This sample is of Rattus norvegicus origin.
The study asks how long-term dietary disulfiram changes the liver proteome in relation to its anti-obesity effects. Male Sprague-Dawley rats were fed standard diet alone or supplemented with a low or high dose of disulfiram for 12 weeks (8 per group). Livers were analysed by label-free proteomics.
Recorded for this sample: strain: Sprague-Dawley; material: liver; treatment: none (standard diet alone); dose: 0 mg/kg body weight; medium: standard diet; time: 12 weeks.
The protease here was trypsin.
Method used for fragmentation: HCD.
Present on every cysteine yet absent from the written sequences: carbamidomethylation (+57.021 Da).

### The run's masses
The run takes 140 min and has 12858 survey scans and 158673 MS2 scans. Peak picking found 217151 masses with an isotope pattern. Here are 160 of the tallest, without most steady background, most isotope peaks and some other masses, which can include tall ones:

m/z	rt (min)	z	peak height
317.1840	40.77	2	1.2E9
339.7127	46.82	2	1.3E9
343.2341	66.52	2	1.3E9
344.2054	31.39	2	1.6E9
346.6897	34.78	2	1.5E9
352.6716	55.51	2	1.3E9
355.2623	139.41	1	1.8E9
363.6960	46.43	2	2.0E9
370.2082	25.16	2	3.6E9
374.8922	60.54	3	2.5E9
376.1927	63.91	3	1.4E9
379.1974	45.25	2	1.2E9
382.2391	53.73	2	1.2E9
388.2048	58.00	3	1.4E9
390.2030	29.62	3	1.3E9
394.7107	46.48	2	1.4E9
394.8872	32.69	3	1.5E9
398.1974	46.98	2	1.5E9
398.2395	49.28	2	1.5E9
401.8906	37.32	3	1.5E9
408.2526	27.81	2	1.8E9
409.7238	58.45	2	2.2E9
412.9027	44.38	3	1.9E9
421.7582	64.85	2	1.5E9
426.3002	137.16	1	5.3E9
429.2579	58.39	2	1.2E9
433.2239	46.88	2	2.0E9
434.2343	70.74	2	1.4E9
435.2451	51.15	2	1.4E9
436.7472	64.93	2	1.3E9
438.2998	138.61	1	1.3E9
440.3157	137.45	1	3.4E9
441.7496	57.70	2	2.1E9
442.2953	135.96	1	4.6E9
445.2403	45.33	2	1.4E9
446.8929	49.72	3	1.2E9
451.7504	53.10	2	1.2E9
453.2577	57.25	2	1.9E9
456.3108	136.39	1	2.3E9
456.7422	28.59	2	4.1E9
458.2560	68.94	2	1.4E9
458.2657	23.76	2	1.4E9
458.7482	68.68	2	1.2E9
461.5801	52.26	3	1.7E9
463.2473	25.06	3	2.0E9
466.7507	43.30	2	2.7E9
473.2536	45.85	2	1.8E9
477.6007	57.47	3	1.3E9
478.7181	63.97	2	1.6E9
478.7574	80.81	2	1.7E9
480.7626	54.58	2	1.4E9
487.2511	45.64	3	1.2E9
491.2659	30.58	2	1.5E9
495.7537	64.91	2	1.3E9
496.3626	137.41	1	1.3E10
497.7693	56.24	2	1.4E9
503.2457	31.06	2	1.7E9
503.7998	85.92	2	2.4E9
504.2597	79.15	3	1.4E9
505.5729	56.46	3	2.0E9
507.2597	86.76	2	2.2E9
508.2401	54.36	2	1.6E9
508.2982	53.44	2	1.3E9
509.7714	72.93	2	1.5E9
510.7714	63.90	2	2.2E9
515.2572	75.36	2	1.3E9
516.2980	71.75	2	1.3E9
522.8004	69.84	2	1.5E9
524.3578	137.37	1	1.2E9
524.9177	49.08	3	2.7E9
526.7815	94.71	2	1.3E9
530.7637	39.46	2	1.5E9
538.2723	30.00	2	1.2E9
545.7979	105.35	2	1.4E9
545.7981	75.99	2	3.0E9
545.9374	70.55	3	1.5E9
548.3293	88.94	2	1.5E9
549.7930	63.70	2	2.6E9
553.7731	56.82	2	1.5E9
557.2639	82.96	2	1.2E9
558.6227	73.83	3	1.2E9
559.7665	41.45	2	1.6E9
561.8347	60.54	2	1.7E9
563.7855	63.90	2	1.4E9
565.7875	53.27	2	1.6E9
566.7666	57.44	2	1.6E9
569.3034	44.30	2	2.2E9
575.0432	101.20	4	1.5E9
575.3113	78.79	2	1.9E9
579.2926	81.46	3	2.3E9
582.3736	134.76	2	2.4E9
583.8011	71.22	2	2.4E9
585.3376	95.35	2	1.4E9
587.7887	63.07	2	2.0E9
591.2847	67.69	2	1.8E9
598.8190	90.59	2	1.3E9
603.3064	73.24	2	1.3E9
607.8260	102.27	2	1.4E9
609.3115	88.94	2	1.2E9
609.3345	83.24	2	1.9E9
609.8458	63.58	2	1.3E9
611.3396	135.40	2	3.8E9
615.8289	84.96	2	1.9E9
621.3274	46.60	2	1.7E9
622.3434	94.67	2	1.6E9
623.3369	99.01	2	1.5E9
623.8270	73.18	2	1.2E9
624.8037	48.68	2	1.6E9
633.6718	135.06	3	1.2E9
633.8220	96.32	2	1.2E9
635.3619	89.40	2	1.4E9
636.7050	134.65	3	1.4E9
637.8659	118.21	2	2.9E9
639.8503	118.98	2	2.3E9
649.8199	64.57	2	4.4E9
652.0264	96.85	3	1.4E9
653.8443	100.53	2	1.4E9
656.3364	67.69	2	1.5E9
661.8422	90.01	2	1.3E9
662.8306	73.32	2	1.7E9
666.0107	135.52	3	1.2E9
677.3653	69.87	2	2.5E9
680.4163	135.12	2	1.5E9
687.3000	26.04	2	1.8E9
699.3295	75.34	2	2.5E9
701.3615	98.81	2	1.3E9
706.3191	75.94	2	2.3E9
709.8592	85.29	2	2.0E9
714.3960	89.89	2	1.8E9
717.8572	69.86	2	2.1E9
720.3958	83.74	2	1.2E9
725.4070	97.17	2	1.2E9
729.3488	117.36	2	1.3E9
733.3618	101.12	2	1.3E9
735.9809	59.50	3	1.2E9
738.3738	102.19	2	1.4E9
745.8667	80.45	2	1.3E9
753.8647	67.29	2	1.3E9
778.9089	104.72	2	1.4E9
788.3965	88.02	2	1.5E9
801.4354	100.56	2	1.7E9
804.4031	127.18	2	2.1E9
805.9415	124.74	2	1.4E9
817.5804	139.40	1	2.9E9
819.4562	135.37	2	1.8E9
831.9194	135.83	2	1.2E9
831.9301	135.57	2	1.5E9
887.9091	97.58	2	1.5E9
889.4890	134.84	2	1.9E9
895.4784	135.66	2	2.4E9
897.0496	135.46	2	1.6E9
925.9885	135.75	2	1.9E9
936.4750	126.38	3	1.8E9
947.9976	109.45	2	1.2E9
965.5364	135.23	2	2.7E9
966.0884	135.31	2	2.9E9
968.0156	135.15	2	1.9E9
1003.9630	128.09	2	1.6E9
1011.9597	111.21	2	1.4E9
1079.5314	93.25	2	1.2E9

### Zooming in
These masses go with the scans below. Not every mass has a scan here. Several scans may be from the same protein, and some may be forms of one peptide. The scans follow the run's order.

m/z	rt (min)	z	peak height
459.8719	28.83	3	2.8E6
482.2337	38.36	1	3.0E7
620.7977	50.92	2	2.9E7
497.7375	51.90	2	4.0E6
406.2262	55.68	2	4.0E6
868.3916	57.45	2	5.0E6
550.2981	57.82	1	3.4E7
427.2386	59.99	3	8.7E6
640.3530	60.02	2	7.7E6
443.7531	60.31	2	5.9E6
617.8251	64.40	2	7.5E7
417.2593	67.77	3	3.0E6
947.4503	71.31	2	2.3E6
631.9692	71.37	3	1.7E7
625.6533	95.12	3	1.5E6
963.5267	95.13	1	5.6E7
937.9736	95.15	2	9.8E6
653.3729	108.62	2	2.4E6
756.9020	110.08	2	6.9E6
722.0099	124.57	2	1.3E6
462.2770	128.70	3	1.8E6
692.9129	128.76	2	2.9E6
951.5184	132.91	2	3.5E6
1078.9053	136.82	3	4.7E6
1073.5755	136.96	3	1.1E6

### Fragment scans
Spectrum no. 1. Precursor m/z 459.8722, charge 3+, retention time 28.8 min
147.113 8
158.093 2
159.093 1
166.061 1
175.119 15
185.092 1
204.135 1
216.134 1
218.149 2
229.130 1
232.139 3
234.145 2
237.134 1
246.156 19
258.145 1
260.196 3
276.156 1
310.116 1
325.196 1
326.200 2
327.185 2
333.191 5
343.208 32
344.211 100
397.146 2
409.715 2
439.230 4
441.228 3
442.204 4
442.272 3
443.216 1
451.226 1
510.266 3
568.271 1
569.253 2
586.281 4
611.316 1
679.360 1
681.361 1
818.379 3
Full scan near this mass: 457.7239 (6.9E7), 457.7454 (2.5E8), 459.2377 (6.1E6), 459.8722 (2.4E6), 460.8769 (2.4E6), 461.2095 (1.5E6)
Interpreted peaks: 158.093 -> y1-NH3+, 175.119 -> y1+, 310.116 -> b3+, 397.146 -> b4+, 439.230 -> y3+, 510.266 -> y4+, 611.316 -> y5+
Candidate peptides:
#1 DGHSPEGSTATYR, 0.90

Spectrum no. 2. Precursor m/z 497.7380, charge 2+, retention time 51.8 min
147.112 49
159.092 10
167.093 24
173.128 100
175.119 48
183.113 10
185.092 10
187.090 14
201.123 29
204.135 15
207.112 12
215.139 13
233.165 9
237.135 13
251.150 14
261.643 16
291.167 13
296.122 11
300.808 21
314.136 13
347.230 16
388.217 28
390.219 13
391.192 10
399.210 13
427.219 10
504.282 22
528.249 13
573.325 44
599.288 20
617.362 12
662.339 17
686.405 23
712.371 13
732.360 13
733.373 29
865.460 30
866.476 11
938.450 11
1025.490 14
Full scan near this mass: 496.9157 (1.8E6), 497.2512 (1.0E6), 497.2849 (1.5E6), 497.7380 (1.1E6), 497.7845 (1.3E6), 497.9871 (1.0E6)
Interpreted peaks: none
Candidate peptides: unassigned

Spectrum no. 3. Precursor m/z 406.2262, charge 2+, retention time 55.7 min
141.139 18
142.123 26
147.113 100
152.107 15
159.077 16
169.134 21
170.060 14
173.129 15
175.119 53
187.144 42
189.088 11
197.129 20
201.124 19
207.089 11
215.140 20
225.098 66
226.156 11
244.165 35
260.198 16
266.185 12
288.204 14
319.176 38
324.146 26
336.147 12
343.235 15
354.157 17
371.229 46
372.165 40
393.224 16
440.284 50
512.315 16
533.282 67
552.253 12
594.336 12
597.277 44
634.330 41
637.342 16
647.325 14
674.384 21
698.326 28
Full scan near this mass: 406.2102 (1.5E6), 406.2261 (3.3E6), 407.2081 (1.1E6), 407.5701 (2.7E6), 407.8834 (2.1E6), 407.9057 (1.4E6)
Interpreted peaks: none
Candidate peptides: unidentified

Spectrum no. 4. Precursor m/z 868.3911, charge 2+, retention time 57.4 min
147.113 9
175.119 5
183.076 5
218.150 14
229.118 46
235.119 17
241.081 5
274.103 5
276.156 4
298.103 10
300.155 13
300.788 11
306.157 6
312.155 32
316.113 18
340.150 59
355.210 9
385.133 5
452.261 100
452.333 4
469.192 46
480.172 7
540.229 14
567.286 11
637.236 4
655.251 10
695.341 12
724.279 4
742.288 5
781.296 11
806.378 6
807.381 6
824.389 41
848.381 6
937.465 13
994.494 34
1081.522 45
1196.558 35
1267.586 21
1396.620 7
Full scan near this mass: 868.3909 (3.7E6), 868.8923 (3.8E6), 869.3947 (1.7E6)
Interpreted peaks: none
Candidate peptides: not identified

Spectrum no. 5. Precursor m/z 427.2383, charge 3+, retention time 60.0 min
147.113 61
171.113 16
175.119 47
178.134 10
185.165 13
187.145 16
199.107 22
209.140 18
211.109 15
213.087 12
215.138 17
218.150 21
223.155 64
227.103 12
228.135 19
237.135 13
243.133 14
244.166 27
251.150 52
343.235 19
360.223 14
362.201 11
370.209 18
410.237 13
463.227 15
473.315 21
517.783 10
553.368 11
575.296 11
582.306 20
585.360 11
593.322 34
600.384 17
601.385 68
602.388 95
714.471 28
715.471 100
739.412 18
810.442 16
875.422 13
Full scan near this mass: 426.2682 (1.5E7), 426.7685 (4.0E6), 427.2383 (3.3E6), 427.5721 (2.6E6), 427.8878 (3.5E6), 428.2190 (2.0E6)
Interpreted peaks: 147.113 -> y1+, 211.109 -> b2-NH3+, 218.150 -> y2+, 228.135 -> b2+, 360.223 -> y4+, 370.209 -> y7++, 473.315 -> y5+, 517.783 -> y10-H2O++, 582.306 -> y11-NH3++, 739.412 -> y7+, 810.442 -> y8+
Candidate peptides:
#1 VQELAHELAAAK, 0.99

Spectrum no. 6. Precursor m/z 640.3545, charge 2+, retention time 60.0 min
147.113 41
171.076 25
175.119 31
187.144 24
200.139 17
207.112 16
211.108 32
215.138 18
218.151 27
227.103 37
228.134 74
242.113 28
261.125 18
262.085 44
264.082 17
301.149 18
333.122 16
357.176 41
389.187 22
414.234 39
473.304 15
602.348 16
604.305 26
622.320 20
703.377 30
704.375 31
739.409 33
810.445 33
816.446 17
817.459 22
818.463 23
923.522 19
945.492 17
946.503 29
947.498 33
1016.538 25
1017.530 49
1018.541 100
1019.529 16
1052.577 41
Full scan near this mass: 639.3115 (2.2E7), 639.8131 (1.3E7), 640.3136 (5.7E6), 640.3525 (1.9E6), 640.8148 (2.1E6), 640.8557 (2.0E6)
The same neutral mass as scan 5, in a different charge state and at about the same time. The peaks in common include that scan's b2+, y1+, y2+, y5+, y7+ and y8+.
Interpreted peaks: 147.113 -> y1+, 200.139 -> a2+, 211.108 -> b2-NH3+, 218.151 -> y2+, 228.134 -> b2+, 357.176 -> b3+, 473.304 -> y5+, 602.348 -> y6+, 739.409 -> y7+, 810.445 -> y8+, 923.522 -> y9+, 1052.577 -> y10+
Candidate peptides:
#1 VQELAHELAAAK, 0.99
Probably mixed in: TCAELVQEATR, charge 2, m/z 639.31; its peaks: 175.119 -> y1+, 262.085 -> b2+, 333.122 -> b3+, 604.305 -> y5+, 703.377 -> y6+, 945.492 -> y8+, 1016.538 -> y9+

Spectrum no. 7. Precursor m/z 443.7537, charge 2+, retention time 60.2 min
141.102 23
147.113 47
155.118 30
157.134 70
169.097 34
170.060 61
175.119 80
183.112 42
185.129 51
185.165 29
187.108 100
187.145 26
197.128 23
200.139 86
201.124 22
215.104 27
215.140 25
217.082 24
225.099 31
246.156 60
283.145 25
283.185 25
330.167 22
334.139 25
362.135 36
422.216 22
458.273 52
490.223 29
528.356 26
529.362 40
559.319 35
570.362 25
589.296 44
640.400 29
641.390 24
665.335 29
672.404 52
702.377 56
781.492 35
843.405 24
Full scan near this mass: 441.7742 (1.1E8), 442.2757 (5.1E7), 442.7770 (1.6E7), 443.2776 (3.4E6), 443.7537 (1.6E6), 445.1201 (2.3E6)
Interpreted peaks: 157.134 -> a2+, 175.119 -> y1+, 185.129 -> b2+, 246.156 -> y2+, 490.223 -> y4+, 589.296 -> y5+, 702.377 -> y6+
Candidate peptides:
#1 ALLVEDAR, 0.85

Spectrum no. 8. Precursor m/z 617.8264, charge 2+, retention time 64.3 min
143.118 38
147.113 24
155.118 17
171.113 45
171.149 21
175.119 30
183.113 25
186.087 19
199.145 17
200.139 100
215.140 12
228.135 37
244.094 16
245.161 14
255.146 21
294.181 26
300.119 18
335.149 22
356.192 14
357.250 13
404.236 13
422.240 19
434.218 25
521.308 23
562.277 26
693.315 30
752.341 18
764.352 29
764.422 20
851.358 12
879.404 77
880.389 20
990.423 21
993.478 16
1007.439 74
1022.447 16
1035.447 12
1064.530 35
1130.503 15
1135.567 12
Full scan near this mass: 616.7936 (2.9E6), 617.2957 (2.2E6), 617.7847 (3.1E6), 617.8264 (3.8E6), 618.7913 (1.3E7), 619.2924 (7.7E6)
Interpreted peaks: 143.118 -> a2+, 147.113 -> y1+, 171.113 -> b2+, 200.139 -> a3+, 228.135 -> b3+, 294.181 -> y2+, 356.192 -> b4+, 422.240 -> y3+, 521.308 -> y4+, 764.422 -> y7+, 1064.530 -> y10+, 1135.567 -> y11+
Candidate peptides:
#1 VAGQDGSVVQFK, 0.85
#2 AVGQDGSVVQFK, 0.15
More than one peptide fits the precursor and some of the fragments.
Probably mixed in: NLQDAMQVCR, charge 2, m/z 617.79; its peaks: 175.119 -> y1+, 335.149 -> y2+, 434.218 -> y3+, 562.277 -> y4+, 693.315 -> y5+, 764.352 -> y6+, 1007.439 -> y8+

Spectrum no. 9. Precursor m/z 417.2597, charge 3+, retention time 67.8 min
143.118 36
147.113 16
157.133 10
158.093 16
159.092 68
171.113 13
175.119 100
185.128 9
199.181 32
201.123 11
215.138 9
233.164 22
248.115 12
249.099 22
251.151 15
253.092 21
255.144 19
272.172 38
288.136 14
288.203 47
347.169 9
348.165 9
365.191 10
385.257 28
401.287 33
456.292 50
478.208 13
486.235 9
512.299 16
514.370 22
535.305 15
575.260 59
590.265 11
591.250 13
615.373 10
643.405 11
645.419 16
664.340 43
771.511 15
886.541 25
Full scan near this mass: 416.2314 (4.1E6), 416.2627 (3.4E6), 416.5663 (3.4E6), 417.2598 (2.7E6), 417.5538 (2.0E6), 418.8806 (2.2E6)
Interpreted peaks: 158.093 -> y1-NH3+, 175.119 -> y1+, 199.181 -> a2+, 288.203 -> y2+, 401.287 -> y3+, 512.299 -> y8++, 514.370 -> y4+, 643.405 -> y5+, 771.511 -> y6+, 886.541 -> y7+
Candidate peptides:
#1 LLHDKELLLR, 0.99

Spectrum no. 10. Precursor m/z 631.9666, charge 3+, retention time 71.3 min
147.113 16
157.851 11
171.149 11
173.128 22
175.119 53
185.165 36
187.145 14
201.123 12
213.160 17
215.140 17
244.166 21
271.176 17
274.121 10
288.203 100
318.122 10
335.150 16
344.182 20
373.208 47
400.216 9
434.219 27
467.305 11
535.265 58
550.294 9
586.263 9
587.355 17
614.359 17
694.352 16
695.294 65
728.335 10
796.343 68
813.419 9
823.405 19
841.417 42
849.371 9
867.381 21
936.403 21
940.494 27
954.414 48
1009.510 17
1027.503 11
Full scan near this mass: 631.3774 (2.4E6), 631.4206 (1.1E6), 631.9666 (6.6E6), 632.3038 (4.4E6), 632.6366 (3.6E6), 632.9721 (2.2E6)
Interpreted peaks: 173.128 -> internal TV-CO, 175.119 -> y1+, 185.165 -> a2+, 201.123 -> internal TV, 213.160 -> b2+, 318.122 -> y2-NH3+, 335.150 -> y2+, 434.219 -> y3+, 535.265 -> y4+, 550.294 -> b5+, 694.352 -> b7+, 695.294 -> y5+, 796.343 -> y6+, 823.405 -> b8-H2O+, 841.417 -> b8+, 849.371 -> y7-H2O+, 867.381 -> y7+, 936.403 -> y8-H2O+, 940.494 -> b9+, 954.414 -> y8+, 1009.510 -> b10-H2O+
Candidate peptides:
#1 LVEAHGSFVSATCTVCR, 0.90

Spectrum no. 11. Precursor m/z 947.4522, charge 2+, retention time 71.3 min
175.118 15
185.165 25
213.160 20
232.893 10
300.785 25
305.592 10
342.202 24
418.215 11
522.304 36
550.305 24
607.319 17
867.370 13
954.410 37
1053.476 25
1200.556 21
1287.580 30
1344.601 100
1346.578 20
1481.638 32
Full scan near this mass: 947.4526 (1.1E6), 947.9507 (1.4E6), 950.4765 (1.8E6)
Same neutral mass as scan 10, in a different charge state and at about the same time. The peaks in common include that scan's b2+, b5+, y1+, y7+ and y8+.
Interpreted peaks: 175.118 -> y1+, 185.165 -> a2+, 213.160 -> b2+, 342.202 -> b3+, 522.304 -> a5+, 550.305 -> b5+, 607.319 -> b6+, 867.370 -> y7+, 954.410 -> y8+, 1053.476 -> y9+, 1200.556 -> y10+, 1287.580 -> y11+, 1344.601 -> y12+, 1481.638 -> y13+
Candidate peptides:
#1 LVEAHGSFVSATCTVCR, 0.99

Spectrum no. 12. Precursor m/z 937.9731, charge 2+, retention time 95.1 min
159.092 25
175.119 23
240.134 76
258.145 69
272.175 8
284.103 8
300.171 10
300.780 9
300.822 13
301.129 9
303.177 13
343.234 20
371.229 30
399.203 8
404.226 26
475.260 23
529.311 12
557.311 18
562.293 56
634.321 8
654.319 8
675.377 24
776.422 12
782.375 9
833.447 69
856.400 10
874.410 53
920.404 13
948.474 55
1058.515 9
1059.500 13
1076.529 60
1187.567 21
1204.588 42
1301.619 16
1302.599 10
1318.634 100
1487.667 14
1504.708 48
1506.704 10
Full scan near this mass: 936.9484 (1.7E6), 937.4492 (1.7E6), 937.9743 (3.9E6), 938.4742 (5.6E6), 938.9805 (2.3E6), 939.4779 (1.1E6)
Interpreted peaks: 159.092 -> imm(W), 175.119 -> y1+, 240.134 -> b3-H2O+, 258.145 -> b3+, 272.175 -> internal LW-CO, 300.171 -> internal LW, 301.129 -> internal WN, 303.177 -> y2+, 343.234 -> a4+, 371.229 -> b4+, 404.226 -> y3+, 475.260 -> y4+, 529.311 -> a5+, 557.311 -> b5+, 562.293 -> y5+, 654.319 -> b6-NH3+, 675.377 -> y6+, 776.422 -> y7+, 782.375 -> b7-NH3+, 833.447 -> y8+, 948.474 -> y9+, 1058.515 -> y10-H2O+, 1059.500 -> y10-NH3+, 1076.529 -> y10+, 1187.567 -> y11-NH3+, 1204.588 -> y11+, 1301.619 -> y12-NH3+, 1318.634 -> y12+, 1487.667 -> y13-NH3+, 1504.708 -> y13+
Candidate peptides:
#1 GSLLWNQQDGTLSATQR, 0.99

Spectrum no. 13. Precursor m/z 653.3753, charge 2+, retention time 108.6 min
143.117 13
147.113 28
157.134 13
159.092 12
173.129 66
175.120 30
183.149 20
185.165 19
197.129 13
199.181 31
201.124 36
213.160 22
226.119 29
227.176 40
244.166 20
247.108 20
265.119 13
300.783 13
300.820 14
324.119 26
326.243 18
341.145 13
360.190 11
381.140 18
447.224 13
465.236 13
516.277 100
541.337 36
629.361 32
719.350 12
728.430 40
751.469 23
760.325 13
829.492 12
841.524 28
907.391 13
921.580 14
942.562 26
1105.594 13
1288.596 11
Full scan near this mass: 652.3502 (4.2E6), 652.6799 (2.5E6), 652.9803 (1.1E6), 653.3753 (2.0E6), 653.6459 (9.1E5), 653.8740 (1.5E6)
Interpreted peaks: 147.113 -> y1+, 173.129 -> a2+, 185.165 -> internal LV-CO, 201.124 -> b2+, 213.160 -> internal LV, 226.119 -> internal PQ, 247.108 -> internal YT-H2O, 265.119 -> internal YT, 326.243 -> internal LVL, 447.224 -> b4-H2O+, 465.236 -> b4+, 516.277 -> y5+, 629.361 -> y6+, 728.430 -> y7+, 841.524 -> y8+, 942.562 -> y9+
Candidate peptides:
#1 SLYTLVLPQGSK, 0.99

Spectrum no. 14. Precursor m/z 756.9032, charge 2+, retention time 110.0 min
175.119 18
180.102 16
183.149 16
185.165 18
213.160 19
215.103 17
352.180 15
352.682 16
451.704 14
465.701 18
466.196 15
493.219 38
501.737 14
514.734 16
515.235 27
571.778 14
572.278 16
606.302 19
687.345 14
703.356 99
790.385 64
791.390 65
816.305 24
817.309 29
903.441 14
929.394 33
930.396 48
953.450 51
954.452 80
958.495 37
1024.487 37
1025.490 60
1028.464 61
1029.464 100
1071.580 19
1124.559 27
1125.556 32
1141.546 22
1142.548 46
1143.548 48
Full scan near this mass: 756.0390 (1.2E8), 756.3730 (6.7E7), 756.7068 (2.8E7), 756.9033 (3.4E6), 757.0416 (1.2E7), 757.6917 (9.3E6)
Interpreted peaks: 175.119 -> y1+, 215.103 -> b2+, 958.495 -> y9+, 1071.580 -> y10+
Candidate peptides:
#1 DVVQLGDVVQGVER, 0.90
Probably mixed in: FCQQHDIVIVAYSPLGTCR, charge 3, m/z 755.37; its peaks: 493.219 -> y4+, 606.302 -> y5+, 703.356 -> y6+, 790.385 -> y7+, 816.305 -> b6+, 929.394 -> b7+, 953.450 -> y8+, 1024.487 -> y9+, 1028.464 -> b8+, 1141.546 -> b9+

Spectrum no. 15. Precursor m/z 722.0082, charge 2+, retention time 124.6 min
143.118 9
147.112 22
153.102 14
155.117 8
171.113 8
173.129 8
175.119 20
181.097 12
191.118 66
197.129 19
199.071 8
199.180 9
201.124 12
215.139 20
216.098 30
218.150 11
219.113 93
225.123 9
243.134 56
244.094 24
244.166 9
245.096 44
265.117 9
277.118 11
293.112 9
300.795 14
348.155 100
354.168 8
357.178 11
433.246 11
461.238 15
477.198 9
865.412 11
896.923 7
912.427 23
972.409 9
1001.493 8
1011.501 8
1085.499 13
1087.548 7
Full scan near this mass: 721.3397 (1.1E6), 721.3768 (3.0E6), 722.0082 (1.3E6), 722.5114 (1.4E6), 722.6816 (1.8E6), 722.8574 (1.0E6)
Interpreted peaks: none
Candidate peptides: unassigned

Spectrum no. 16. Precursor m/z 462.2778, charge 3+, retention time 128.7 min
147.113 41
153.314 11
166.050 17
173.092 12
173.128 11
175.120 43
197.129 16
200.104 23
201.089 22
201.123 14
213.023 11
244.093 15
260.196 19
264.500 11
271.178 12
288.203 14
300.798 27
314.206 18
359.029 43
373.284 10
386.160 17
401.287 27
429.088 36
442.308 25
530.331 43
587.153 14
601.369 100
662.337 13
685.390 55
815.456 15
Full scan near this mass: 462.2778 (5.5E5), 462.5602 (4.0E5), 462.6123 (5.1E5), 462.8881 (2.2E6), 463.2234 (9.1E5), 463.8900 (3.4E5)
Interpreted peaks: 173.092 -> internal AE-CO, 173.128 -> internal LS-CO, 175.120 -> y1+, 201.089 -> internal AE, 201.123 -> internal LS, 244.093 -> internal QD, 271.178 -> y2-NH3+, 288.203 -> y2+, 314.206 -> internal LSL, 401.287 -> y3+, 442.308 -> b4+, 530.331 -> y4+, 601.369 -> y5+, 685.390 -> b6+, 815.456 -> y7+
Candidate peptides:
#1 KLSLQDVAELLR, 0.99

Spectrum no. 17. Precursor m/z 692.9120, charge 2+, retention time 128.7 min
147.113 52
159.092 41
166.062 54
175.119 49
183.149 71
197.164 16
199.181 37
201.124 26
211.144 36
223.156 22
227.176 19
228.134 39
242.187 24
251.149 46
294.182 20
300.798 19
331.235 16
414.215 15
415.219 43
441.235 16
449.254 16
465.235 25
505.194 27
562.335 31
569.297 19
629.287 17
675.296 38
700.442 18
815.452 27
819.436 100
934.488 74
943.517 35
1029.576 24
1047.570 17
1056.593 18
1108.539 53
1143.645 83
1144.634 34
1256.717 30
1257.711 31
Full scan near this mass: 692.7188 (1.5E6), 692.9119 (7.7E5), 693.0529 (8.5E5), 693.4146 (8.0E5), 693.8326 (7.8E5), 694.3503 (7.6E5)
Interpreted peaks: 175.119 -> y1+, 242.187 -> b2+, 700.442 -> y6+, 815.452 -> y7+, 943.517 -> y8+, 1056.593 -> y9+, 1143.645 -> y10+, 1256.717 -> y11+, 1257.711 -> y11+ isotope
Candidate peptides:
#1 KLSLQDVAELLR, 0.99

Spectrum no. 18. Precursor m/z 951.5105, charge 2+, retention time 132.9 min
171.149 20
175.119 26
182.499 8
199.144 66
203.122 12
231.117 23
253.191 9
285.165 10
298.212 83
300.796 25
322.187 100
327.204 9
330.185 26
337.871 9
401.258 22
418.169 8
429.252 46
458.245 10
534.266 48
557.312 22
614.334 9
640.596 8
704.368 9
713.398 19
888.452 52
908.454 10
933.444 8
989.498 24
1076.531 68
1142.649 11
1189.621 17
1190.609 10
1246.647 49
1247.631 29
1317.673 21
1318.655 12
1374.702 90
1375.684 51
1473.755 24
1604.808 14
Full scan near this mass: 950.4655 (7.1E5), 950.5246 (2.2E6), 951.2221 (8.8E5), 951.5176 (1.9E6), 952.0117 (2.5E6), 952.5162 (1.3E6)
Interpreted peaks: 171.149 -> a2+, 175.119 -> y1+, 199.144 -> b2+, 203.122 -> internal VM-CO, 231.117 -> internal VM, 298.212 -> b3+, 322.187 -> y2+, 330.185 -> internal VVM, 401.258 -> a4+, 429.252 -> b4+, 534.266 -> y4+, 704.368 -> y6+, 713.398 -> b8+, 888.452 -> y8+, 989.498 -> y9+, 1076.531 -> y10+, 1189.621 -> y11+, 1246.647 -> y12+, 1317.673 -> y13+, 1374.702 -> y14+, 1473.755 -> y15+, 1604.808 -> y16+
Candidate peptides:
#1 VVVMVGAGISTPSGIPDFR, 0.99

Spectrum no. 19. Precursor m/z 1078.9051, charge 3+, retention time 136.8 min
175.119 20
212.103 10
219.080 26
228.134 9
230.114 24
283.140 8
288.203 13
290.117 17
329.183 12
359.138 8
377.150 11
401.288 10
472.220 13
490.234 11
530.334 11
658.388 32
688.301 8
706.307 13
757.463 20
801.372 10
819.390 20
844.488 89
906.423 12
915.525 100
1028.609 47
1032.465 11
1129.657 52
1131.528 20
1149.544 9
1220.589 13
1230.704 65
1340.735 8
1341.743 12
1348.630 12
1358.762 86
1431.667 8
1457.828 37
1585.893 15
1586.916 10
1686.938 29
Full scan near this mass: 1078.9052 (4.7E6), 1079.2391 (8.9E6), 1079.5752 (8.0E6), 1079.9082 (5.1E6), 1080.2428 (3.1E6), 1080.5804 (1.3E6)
Interpreted peaks: 175.119 -> y1+, 212.103 -> internal QT-H2O, 219.080 -> b2+, 228.134 -> internal QV, 230.114 -> internal QT, 288.203 -> y2+, 290.117 -> b3+, 329.183 -> internal QTV, 359.138 -> b4-H2O+, 377.150 -> b4+, 401.288 -> y3+, 472.220 -> b5-H2O+, 490.234 -> b5+, 530.334 -> y4+, 658.388 -> y5+, 688.301 -> b7-H2O+, 706.307 -> b7+, 757.463 -> y6+, 819.390 -> b8+, 844.488 -> y7+, 906.423 -> b9+, 915.525 -> y8+, 1028.609 -> y9+, 1032.465 -> b11-H2O+, 1129.657 -> y10+, 1131.528 -> b12-H2O+, 1149.544 -> b12+, 1220.589 -> b13+, 1230.704 -> y11+, 1341.743 -> y12-NH3+, 1348.630 -> b14+, 1358.762 -> y12+, 1431.667 -> b15-H2O+, 1457.828 -> y13+, 1585.893 -> y14+, 1686.938 -> y15+
Candidate peptides:
#1 M(+15.99)AASLSELSGSVAQTVTQVQTTLASVQELLR, 0.99

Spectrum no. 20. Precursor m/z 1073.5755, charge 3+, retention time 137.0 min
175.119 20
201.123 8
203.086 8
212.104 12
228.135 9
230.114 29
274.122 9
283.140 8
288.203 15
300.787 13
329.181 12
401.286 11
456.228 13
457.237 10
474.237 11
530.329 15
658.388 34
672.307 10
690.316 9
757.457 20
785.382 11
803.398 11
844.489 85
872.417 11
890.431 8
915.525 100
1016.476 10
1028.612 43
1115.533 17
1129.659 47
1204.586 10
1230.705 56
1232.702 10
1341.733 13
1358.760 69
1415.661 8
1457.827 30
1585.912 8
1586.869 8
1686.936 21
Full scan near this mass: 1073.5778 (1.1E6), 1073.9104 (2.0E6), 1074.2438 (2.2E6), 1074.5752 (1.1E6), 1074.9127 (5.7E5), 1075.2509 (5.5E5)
Relative to scan 19, the neutral mass is about 15.99 Da lighter. Shared peaks include that scan's y7+, y8+, y9+, y10+, y11+, y12+, y13+ and y15+. Moved by the same mass: scan 19's b2+ to 203.086, b3+ to 274.122, b5+ to 474.237, b7+ to 690.316, b8+ to 803.398.
Interpreted peaks: 175.119 -> y1+, 201.123 -> internal SL, 203.086 -> b2+, 212.104 -> internal QT-H2O, 228.135 -> internal QV, 230.114 -> internal QT, 274.122 -> b3+, 288.203 -> y2+, 329.181 -> internal QTV, 401.286 -> y3+, 456.228 -> b5-H2O+, 457.237 -> internal TQVQ, 474.237 -> b5+, 530.329 -> y4+, 658.388 -> y5+, 672.307 -> b7-H2O+, 690.316 -> b7+, 757.457 -> y6+, 785.382 -> b8-H2O+, 803.398 -> b8+, 844.489 -> y7+, 872.417 -> b9-H2O+, 890.431 -> b9+, 915.525 -> y8+, 1016.476 -> b11-H2O+, 1028.612 -> y9+, 1115.533 -> b12-H2O+, 1129.659 -> y10+, 1204.586 -> b13+, 1230.705 -> y11+, 1341.733 -> y12-NH3+, 1358.760 -> y12+, 1457.827 -> y13+, 1686.936 -> y15+
Candidate peptides:
#1 MAASLSELSGSVAQTVTQVQTTLASVQELLR, 0.99

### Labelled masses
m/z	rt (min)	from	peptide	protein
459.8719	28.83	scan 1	DGHSPEGSTATYR	Pex14
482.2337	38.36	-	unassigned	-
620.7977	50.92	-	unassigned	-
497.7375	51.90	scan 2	unassigned	-
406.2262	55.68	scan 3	unassigned	-
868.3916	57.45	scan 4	unassigned	-
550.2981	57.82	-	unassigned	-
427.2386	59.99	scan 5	VQELAHELAAAK	Pex14
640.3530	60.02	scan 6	VQELAHELAAAK	Pex14
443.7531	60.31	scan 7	ALLVEDAR	Tbrg4
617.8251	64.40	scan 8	VAGQDGSVVQFK	Sumo3 (or a close relative)
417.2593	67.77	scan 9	LLHDKELLLR	Sirt3
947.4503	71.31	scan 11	LVEAHGSFVSATCTVCR	Sirt3
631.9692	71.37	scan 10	LVEAHGSFVSATCTVCR	Sirt3
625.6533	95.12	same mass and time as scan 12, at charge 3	GSLLWNQQDGTLSATQR	Emc10
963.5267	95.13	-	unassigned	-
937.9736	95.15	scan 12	GSLLWNQQDGTLSATQR	Emc10
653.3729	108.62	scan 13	SLYTLVLPQGSK	Tbrg4
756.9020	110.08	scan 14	DVVQLGDVVQGVER	Sirt3
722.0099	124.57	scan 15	unassigned	-
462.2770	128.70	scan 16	KLSLQDVAELLR	Sirt3
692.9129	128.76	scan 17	KLSLQDVAELLR	Sirt3
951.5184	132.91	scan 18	VVVMVGAGISTPSGIPDFR	Sirt3
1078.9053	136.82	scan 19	M(+15.99)AASLSELSGSVAQTVTQVQTTLASVQELLR	Pex14
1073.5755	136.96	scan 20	MAASLSELSGSVAQTVTQVQTTLASVQELLR	Pex14

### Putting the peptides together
- Scans 1, 5, 6, 19 and 20: 3 peptides of Peroxisomal membrane protein PEX14 (Pex14, Q642G4). These scans cover residues 148-178, 184-195 and 279-291 of its 376 residues.
- Scans 7 and 13: 2 peptides of FAST kinase domain-containing protein 4 (Tbrg4, Q5M9G9). These scans cover residues 117-124 and 150-161 of its 629 residues.
- Scans 9, 10, 11, 14, 16, 17 and 18: 5 peptides of Sirtuin 3 (Sirt3, A0A8I5XWT5). These scans cover residues 70-81, 88-106, 163-172, 192-208 and 307-320 of its 347 residues.